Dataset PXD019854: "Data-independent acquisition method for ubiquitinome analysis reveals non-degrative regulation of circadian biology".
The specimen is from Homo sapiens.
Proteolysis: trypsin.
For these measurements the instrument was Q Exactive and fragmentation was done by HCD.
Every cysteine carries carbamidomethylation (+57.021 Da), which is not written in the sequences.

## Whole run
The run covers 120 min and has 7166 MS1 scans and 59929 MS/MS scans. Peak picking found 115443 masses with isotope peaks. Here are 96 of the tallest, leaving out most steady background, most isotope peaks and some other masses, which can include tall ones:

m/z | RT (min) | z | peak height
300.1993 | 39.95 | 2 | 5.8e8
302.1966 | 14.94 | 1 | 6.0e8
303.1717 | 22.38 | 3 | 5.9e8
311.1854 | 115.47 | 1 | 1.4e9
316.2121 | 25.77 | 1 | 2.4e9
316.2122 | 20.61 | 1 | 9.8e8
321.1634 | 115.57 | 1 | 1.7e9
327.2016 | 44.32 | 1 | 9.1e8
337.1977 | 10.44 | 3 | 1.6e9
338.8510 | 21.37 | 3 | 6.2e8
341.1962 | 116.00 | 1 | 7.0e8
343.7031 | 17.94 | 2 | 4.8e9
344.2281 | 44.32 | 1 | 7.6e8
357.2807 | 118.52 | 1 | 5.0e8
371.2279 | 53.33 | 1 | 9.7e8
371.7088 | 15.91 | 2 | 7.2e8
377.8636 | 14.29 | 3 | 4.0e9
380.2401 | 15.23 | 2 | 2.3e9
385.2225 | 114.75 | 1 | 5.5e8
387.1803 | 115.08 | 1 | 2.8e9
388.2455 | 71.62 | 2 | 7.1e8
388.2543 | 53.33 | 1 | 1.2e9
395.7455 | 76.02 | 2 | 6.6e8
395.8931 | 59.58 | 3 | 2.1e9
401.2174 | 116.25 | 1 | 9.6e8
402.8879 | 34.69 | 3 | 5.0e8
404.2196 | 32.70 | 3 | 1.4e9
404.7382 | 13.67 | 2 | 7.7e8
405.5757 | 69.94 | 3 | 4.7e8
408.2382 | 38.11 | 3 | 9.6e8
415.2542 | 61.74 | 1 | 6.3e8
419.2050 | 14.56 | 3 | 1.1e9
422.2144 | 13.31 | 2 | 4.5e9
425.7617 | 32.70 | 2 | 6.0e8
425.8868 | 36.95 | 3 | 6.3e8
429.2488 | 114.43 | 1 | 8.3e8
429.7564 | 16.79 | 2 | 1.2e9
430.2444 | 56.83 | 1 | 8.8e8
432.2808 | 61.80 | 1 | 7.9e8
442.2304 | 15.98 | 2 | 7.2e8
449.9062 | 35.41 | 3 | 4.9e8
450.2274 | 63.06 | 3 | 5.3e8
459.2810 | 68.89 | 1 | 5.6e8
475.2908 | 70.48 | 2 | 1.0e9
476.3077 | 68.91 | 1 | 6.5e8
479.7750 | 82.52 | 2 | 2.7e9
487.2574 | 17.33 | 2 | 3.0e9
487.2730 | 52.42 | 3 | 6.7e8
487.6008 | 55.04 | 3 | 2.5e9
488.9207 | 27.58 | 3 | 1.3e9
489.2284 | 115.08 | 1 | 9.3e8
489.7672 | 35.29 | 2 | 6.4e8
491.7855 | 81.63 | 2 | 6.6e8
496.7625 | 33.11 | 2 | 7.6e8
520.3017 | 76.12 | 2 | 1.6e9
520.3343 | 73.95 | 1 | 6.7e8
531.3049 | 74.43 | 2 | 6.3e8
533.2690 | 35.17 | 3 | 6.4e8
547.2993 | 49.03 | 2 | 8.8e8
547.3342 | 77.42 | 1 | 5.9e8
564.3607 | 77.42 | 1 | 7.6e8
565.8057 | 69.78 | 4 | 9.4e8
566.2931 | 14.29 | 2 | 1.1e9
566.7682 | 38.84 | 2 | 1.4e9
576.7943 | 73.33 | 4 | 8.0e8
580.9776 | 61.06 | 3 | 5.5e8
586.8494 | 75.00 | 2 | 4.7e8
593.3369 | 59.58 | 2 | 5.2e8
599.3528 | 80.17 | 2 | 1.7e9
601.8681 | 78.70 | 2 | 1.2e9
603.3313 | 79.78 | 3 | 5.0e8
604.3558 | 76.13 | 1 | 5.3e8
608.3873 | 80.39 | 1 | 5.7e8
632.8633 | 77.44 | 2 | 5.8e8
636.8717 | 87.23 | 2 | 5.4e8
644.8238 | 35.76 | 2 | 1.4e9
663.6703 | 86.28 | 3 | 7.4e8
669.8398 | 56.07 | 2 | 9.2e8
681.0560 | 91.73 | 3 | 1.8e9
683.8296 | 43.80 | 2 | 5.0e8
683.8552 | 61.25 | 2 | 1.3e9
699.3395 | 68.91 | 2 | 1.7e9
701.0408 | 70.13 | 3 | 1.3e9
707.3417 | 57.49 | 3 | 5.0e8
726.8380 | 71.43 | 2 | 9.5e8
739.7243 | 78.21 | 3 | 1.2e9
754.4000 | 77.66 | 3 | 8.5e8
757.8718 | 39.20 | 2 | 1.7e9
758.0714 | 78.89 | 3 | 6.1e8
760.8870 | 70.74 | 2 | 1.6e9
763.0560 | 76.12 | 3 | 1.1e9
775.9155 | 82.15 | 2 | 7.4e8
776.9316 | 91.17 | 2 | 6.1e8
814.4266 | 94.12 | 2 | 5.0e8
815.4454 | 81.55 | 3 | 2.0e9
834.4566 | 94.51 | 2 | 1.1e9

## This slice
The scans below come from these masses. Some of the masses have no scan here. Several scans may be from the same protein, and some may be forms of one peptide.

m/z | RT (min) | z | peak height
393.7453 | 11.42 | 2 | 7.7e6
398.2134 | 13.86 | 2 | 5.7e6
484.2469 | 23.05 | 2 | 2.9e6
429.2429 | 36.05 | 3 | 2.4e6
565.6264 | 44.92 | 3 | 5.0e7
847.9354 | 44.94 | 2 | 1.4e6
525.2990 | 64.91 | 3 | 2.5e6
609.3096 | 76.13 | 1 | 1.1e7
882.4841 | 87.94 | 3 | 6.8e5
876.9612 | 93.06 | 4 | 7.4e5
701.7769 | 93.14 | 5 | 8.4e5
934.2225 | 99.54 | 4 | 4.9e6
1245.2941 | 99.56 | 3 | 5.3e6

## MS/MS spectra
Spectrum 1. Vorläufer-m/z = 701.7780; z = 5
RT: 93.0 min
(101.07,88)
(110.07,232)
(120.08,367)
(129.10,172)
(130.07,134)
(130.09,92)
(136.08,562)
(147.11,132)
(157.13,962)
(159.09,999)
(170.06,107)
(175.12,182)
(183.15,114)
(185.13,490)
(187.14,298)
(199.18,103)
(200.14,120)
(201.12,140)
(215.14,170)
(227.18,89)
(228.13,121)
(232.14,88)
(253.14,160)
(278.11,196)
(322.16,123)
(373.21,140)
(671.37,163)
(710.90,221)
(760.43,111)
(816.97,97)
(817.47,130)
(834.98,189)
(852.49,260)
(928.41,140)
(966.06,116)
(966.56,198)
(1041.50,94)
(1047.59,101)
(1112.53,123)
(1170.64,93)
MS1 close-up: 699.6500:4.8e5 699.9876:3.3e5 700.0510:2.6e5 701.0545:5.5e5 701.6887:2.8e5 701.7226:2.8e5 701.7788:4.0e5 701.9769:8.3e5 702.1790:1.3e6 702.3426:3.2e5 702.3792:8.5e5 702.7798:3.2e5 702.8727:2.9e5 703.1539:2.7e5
Best match: ALELDRNNADLWYNLAIVHIELKEPNEALK, probability 0.90
Fragment ions: y1 +K 147.11; y6 671.37; y10 1170.64; y12++ +HI 710.90; y13++ +V 760.43; y14++ +I 816.97; y15++ +A 852.49; y17++ +NL 966.06; y18++ +Y 1047.59; b2 +AL 185.13; b10 1112.53; y1-H2O 129.10; y1-NH3 130.09; a2 157.13; int. NL-CO 200.14; int. NL 228.13; int. YN 278.11; immonium H 110.07; immonium Y 136.08; immonium W 159.09; y14++ isotope 817.47; y17++ isotope 966.56

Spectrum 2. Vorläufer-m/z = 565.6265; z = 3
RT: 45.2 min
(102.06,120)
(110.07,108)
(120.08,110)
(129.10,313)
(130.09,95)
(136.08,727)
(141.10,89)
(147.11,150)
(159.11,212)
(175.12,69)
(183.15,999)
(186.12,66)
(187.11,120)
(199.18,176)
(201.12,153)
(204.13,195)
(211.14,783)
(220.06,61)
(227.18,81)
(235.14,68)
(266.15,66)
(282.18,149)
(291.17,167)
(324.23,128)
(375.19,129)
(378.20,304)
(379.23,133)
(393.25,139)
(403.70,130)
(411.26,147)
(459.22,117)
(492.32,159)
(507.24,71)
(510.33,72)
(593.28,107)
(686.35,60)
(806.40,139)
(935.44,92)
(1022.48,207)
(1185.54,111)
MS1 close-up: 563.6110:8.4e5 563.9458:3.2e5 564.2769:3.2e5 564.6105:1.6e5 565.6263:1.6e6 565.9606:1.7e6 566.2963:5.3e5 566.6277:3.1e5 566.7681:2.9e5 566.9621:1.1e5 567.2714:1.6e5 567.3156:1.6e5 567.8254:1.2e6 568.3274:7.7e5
Best match: PLISVYSEK[GG]GESSGK, probability 0.99
Fragment ions: y1 +K 147.11; y2 +G 204.13; y3 +S 291.17; y4 +S 378.20; y5 +E 507.24; y7 +K[GG]G 806.40; y7++ 403.70; y8 +E 935.44; y9 +S 1022.48; y10 +Y 1185.54; y10++ 593.28; b2 +PL 211.14; b3 +I 324.23; b4 +S 411.26; b5 +V 510.33; y1-H2O 129.10; y1-NH3 130.09; y2-H2O 186.12; y2-NH3 187.11; y8-H2O++ 459.22; b4-H2O 393.25; b5-H2O 492.32; a2 183.15; int. LI-CO 199.18; int. IS 201.12; int. LI 227.18; immonium E 102.06; immonium Y 136.08

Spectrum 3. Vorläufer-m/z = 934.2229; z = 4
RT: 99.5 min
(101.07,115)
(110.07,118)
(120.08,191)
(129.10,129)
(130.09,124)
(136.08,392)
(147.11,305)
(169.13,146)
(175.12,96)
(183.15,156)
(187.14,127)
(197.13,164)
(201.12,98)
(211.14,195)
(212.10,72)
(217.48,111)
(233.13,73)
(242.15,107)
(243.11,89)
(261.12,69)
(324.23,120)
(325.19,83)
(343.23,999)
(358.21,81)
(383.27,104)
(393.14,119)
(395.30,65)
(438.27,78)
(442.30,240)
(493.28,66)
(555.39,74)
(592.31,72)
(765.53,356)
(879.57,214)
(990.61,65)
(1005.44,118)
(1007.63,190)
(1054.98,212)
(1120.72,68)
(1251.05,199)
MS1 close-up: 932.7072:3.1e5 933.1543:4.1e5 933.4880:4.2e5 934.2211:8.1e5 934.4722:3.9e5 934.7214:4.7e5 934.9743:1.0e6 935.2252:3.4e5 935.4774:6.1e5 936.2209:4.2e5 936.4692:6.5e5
Best match: YPLFASGSDDGSVIVCHGM[Oxidation]VYNDLLQNPLLVPVK, probability 0.90
Fragment ions: y1 +K 147.11; y3 +PV 343.23; y4 +V 442.30; y5 +L 555.39; y7 +PL 765.53; y7++ 383.27; y8 +N 879.57; y9 +Q 1007.63; y10 +L 1120.72; b2 +YP 261.12; b5 +LFA 592.31; b19++ 1005.44; b20++ +V 1054.98; b23++ +YND 1251.05; y1-H2O 129.10; y1-NH3 130.09; y9-NH3 990.61; a2 233.13; int. VP-CO 169.13; int. PL-CO 183.15; int. VP 197.13; int. PL 211.14; int. NP 212.10; int. LQ 242.15; int. QN 243.11; int. PLL 324.23; int. NPL 325.19; int. PLF 358.21; int. YND 393.14; int. NPLL 438.27; immonium Q 101.07; immonium H 110.07; immonium F 120.08; immonium Y 136.08

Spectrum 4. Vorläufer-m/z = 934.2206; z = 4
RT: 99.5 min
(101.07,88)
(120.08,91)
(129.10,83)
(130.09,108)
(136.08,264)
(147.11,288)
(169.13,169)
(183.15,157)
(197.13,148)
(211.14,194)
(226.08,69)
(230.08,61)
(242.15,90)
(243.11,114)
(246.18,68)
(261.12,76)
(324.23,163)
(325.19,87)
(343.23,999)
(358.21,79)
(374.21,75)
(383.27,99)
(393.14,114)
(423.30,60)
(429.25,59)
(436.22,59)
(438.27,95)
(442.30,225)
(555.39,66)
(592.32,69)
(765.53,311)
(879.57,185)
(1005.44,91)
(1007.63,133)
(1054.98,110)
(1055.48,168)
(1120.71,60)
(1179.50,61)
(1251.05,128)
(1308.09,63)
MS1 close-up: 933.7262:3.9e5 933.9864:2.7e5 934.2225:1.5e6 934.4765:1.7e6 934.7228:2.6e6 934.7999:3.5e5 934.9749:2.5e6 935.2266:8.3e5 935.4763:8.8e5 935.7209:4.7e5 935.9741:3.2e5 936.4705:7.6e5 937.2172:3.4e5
The same precursor as scan 3 and at about the same time. Shared peaks include scan 3's y3, y4, y5, y7, y7++, y8, y9 and y10.
Best match: YPLFASGSDDGSVIVCHGM[Oxidation]VYNDLLQNPLLVPVK, probability 0.90
Fragment ions: y1 +K 147.11; y2 +V 246.18; y3 +P 343.23; y4 +V 442.30; y5 +L 555.39; y7 +PL 765.53; y7++ 383.27; y8 +N 879.57; y9 +Q 1007.63; y10 +L 1120.71; b2 +YP 261.12; b3 +L 374.21; b5 +FA 592.32; b19++ 1005.44; b20++ +V 1054.98; b23++ +YND 1251.05; y1-H2O 129.10; y1-NH3 130.09; b12-H2O 1179.50; int. VP-CO 169.13; int. PL-CO 183.15; int. VP 197.13; int. PL 211.14; int. ND 230.08; int. LQ 242.15; int. QN 243.11; int. PLL 324.23; int. NPL 325.19; int. PLF 358.21; int. YND 393.14; int. PLLV 423.30; int. PLFA 429.25; int. NPLL 438.27; immonium Q 101.07; immonium F 120.08; immonium Y 136.08; b20++ isotope 1055.48

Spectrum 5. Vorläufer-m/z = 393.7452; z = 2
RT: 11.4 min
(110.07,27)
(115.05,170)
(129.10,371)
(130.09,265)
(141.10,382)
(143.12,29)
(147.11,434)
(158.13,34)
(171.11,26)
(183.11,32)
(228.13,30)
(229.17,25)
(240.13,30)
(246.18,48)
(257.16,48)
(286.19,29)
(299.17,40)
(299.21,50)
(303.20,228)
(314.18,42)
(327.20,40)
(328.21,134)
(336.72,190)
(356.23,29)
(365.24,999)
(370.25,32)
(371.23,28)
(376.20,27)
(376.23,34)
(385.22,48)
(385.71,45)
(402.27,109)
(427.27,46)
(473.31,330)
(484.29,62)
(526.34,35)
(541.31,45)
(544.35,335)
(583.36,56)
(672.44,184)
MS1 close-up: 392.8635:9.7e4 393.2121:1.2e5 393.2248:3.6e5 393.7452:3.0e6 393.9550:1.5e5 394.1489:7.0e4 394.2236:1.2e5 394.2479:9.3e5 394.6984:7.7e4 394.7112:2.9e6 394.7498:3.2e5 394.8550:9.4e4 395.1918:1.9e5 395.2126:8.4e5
Best match: K[GG]AAVGVK, probability 0.99
Fragment ions: y1 +K 147.11; y2 +V 246.18; y3 +G 303.20; y4 +V 402.27; y5 +A 473.31; y6 +A 544.35; b2 +K[GG]A 314.18; b3 +A 385.22; b4 +V 484.29; b5 +G 541.31; y1-H2O 129.10; y1-NH3 130.09; a2 286.19; int. AVG 228.13; int. AAVG 299.17; int. AVGV 327.20

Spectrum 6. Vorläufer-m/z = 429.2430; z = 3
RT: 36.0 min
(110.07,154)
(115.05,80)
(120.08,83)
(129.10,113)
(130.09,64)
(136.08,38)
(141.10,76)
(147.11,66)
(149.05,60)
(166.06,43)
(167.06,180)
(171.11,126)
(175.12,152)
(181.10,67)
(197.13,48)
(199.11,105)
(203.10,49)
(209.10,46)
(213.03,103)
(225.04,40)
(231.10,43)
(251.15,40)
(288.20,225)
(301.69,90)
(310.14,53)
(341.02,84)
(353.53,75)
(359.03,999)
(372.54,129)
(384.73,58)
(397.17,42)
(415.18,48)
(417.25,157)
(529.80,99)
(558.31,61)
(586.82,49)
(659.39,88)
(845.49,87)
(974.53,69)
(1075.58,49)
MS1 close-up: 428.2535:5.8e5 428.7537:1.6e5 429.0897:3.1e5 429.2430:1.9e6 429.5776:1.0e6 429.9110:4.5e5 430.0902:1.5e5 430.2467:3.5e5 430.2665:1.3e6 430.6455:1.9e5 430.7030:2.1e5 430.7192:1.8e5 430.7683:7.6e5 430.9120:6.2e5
Best match: IPTESVK[GG]EIR, probability 0.99
Fragment ions: y1 +R 175.12; y2 +I 288.20; y3 +E 417.25; y4 +K[GG] 659.39; y6 +SV 845.49; y7 +E 974.53; y8 +T 1075.58; y9++ +P 586.82; int. PTES 415.18

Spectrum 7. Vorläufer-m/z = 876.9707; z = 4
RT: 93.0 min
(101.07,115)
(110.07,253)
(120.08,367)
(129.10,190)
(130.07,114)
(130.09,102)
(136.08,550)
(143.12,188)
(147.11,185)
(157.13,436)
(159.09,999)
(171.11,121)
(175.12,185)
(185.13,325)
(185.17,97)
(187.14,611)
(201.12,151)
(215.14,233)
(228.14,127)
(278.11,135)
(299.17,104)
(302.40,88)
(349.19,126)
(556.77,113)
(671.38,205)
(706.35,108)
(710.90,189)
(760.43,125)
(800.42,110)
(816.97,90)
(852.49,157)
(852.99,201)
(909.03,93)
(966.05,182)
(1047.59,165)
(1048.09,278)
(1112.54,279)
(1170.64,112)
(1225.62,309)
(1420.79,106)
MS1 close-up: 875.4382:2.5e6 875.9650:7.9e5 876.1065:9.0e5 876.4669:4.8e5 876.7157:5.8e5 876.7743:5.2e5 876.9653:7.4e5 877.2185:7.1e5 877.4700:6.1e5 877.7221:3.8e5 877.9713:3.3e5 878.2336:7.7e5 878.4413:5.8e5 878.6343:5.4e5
The same neutral mass as scan 1, at another charge and at about the same time. Shared peaks include scan 1's y6, y10, y12++, y13++, y14++, y15++, y17++ and y18++.
Best match: ALELDRNNADLWYNLAIVHIELKEPNEALK, probability 0.90
Fragment ions: y1 +K 147.11; y6 671.38; y7 +E 800.42; y10 +ELK 1170.64; y12 +HI 1420.79; y12++ 710.90; y13++ +V 760.43; y14++ +I 816.97; y15++ +A 852.49; y16++ +L 909.03; y17++ +N 966.05; y18++ +Y 1047.59; b2 +AL 185.13; b10 1112.54; b10++ 556.77; b11 +L 1225.62; b12++ +W 706.35; y1-H2O 129.10; y1-NH3 130.09; a2 157.13; int. NL 228.14; int. YN 278.11; int. NLA 299.17; immonium H 110.07; immonium Y 136.08; immonium W 159.09; y15++ isotope 852.99; y18++ isotope 1048.09

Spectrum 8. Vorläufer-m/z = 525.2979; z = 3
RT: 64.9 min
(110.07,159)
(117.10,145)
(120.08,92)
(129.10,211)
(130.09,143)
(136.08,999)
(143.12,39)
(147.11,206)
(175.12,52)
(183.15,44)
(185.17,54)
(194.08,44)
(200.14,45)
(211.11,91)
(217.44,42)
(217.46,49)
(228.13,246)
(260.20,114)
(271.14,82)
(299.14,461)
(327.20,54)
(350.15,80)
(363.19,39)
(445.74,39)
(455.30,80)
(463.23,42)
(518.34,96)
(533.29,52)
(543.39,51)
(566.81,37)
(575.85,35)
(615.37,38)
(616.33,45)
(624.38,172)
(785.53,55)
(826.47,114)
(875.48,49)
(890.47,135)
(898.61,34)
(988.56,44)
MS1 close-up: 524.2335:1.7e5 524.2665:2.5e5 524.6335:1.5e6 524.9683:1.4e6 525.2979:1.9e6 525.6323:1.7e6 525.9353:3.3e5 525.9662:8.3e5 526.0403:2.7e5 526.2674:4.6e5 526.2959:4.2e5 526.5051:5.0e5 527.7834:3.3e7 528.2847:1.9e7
Best match: YYPDHIK[GG]GLILK, probability 0.99
Fragment ions: y1 +K 147.11; y2 +L 260.20; y5 +GLI 543.39; y6 +K[GG] 785.53; y7 +I 898.61; y8++ +H 518.34; y9++ +D 575.85; y10++ +P 624.38; y1-H2O 129.10; y1-NH3 130.09; y10-H2O++ 615.37; a2 299.14; int. PDH 350.15; int. PDHI 463.23; immonium H 110.07; immonium Y 136.08

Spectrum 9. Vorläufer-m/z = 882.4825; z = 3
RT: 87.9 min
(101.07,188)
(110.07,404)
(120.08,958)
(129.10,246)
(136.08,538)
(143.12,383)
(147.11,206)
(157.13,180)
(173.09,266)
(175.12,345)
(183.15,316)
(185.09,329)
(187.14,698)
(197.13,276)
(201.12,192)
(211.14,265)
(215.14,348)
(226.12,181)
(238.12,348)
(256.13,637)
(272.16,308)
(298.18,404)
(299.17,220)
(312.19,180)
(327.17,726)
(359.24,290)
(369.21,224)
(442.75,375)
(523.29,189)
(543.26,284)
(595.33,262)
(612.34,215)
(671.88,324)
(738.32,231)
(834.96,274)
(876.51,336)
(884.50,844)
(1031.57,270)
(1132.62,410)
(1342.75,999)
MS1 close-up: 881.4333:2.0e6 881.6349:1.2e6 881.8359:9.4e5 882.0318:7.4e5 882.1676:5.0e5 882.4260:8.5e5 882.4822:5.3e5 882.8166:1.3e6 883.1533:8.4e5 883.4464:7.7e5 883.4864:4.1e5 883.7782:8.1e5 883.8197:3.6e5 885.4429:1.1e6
Best match: LTTATAALSFPSAAPITFPK[GG]ADIAR, probability 0.90
Fragment ions: y1 +R 175.12; y3 +IA 359.24; y7 884.50; y7++ 442.75; y8 +F 1031.57; y9 +T 1132.62; y11 +PI 1342.75; y11++ 671.88; y15++ 834.96; b2 +LT 215.14; b2-H2O 197.13; b3-H2O 298.18; b4-H2O 369.21; b7-H2O 612.34; a2 187.14; int. TA 173.09; int. PI-CO 183.15; int. PS 185.09; int. LS 201.12; int. PI 211.14; int. PSA-H2O 238.12; int. PSA 256.13; int. ALS 272.16; int. PIT 312.19; int. PSAA 327.17; immonium F 120.08

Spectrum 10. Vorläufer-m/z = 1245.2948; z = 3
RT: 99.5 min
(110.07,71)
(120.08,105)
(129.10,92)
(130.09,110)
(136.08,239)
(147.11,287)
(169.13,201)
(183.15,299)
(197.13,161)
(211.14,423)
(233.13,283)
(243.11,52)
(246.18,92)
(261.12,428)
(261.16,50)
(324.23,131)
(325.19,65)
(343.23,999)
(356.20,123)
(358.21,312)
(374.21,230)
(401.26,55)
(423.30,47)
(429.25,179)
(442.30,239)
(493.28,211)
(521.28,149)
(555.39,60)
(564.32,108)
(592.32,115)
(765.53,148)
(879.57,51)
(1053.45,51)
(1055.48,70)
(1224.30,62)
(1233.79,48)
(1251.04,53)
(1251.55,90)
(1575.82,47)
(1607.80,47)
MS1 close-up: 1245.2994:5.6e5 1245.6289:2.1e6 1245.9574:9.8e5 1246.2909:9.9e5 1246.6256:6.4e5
The same neutral mass as scan 3, in a different charge state and at about the same time. Shared peaks include that scan's b5, b23++, y1, y3, y4, y5, y7 and y8.
Best match: YPLFASGSDDGSVIVCHGM[Oxidation]VYNDLLQNPLLVPVK, probability 0.90
Fragment ions: y1 +K 147.11; y2 +V 246.18; y3 +P 343.23; y4 +V 442.30; y5 +L 555.39; y7 +PL 765.53; y8 +N 879.57; y11 +LLQ 1233.79; b2 +YP 261.12; b3 +L 374.21; b4 +F 521.28; b5 +A 592.32; b10 1053.45; b23++ 1251.04; y1-H2O 129.10; y1-NH3 130.09; b3-H2O 356.20; a2 233.13; a4 493.28; a5 564.32; int. VP-CO 169.13; int. PL-CO 183.15; int. VP 197.13; int. PL 211.14; int. QN 243.11; int. LF 261.16; int. PLL 324.23; int. NPL 325.19; int. PLF 358.21; int. PLLV 423.30; int. PLFA 429.25; immonium H 110.07; immonium F 120.08; immonium Y 136.08; b23++ isotope 1251.55

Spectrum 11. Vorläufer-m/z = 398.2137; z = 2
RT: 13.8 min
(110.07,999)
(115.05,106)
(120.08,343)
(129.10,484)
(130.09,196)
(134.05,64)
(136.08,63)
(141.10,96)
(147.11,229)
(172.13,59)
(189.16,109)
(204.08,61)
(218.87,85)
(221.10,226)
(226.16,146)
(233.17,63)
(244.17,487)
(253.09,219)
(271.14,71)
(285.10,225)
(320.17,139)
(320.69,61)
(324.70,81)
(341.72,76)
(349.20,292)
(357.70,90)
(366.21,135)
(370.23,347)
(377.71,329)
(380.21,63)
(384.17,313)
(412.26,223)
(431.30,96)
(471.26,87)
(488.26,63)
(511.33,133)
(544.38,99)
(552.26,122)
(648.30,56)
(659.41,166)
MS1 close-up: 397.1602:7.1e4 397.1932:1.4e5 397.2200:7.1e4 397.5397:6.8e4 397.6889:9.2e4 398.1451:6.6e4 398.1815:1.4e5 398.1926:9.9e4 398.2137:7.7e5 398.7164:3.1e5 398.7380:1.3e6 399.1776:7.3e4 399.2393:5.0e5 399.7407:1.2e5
Best match: M[Oxidation]HVPAPK, probability 0.99
Fragment ions: y1 +K 147.11; y2 +P 244.17; y4 +PA 412.26; y5 +V 511.33; y6++ +H 324.70; b2 +M[Oxidation]H 285.10; b3 +V 384.17; b5 +PA 552.26; y1-H2O 129.10; y1-NH3 130.09; y2-H2O 226.16; b2-CH4SO 221.10; b3-CH4SO 320.17; b5-CH4SO 488.26; parent-CH4SO++ 366.21; immonium H 110.07

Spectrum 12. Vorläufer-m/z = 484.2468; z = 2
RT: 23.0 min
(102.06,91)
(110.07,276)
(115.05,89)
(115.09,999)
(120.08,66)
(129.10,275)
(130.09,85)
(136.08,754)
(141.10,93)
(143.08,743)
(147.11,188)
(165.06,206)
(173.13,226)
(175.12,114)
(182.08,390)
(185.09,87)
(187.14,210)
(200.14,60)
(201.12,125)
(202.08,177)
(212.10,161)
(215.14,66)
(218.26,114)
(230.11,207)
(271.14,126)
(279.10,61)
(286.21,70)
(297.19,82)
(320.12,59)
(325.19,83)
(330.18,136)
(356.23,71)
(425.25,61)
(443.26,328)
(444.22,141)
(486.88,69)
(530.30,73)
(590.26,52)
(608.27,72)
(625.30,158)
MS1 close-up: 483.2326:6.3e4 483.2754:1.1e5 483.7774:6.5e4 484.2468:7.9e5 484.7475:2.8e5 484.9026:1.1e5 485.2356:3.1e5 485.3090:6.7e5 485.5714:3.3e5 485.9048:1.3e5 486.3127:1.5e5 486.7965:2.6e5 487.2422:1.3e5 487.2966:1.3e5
Best match: AASLK[GG]SNY, probability 0.98
Fragment ions: y1 +Y 182.08; y4 +K[GG]SN 625.30; b2 +AA 143.08; b3 +S 230.11; y2-NH3 279.10; y4-NH3 608.27; b3-H2O 212.10; b4-H2O 325.19; a2 115.09; int. SL-CO 173.13; int. SL 201.12; int. SN 202.08; int. K[GG]S 330.18; int. LK[GG] 356.23; int. SLK[GG]-H2O 425.25; int. SLK[GG] 443.26; int. K[GG]SN 444.22; int. SLK[GG]S 530.30; immonium Y 136.08

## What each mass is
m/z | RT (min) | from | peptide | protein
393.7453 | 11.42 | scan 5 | K[GG]AAVGVK | RPL4
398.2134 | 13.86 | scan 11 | M[Oxidation]HVPAPK | BOP1
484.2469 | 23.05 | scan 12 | AASLK[GG]SNY | RPL4
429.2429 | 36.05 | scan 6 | IPTESVK[GG]EIR | TMTC3
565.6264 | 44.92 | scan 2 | PLISVYSEK[GG]GESSGK | RPL4
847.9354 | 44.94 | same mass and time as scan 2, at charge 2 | PLISVYSEK[GG]GESSGK | RPL4
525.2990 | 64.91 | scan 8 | YYPDHIK[GG]GLILK | TMTC3
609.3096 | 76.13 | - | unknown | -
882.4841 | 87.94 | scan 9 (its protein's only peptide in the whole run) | LTTATAALSFPSAAPITFPK[GG]ADIAR | IGSF10 (rests on one peptide)
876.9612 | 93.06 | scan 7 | ALELDRNNADLWYNLAIVHIELKEPNEALK | TMTC3
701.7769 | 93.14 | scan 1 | ALELDRNNADLWYNLAIVHIELKEPNEALK | TMTC3
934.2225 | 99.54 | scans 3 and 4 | YPLFASGSDDGSVIVCHGM[Oxidation]VYNDLLQNPLLVPVK | BOP1
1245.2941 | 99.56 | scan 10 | YPLFASGSDDGSVIVCHGM[Oxidation]VYNDLLQNPLLVPVK | BOP1

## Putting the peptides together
- Scans 1, 6, 7 and 8: 3 peptides of Protein O-mannosyl-transferase TMTC3 (TMTC3, Q6ZXV5). These scans cover residues 589-618, 732-743 and 842-851 of its 915 residues.
- Scans 2, 5 and 12: 3 peptides of Large ribosomal subunit protein uL4 (RPL4, P36578). These scans cover residues 6-20, 270-277 and 384-390 of its 427 residues.
- Scans 3, 4, 10 and 11: 2 peptides of Ribosome biogenesis protein BOP1 (BOP1, Q14137). These scans cover residues 298-304 and 675-708 of its 746 residues.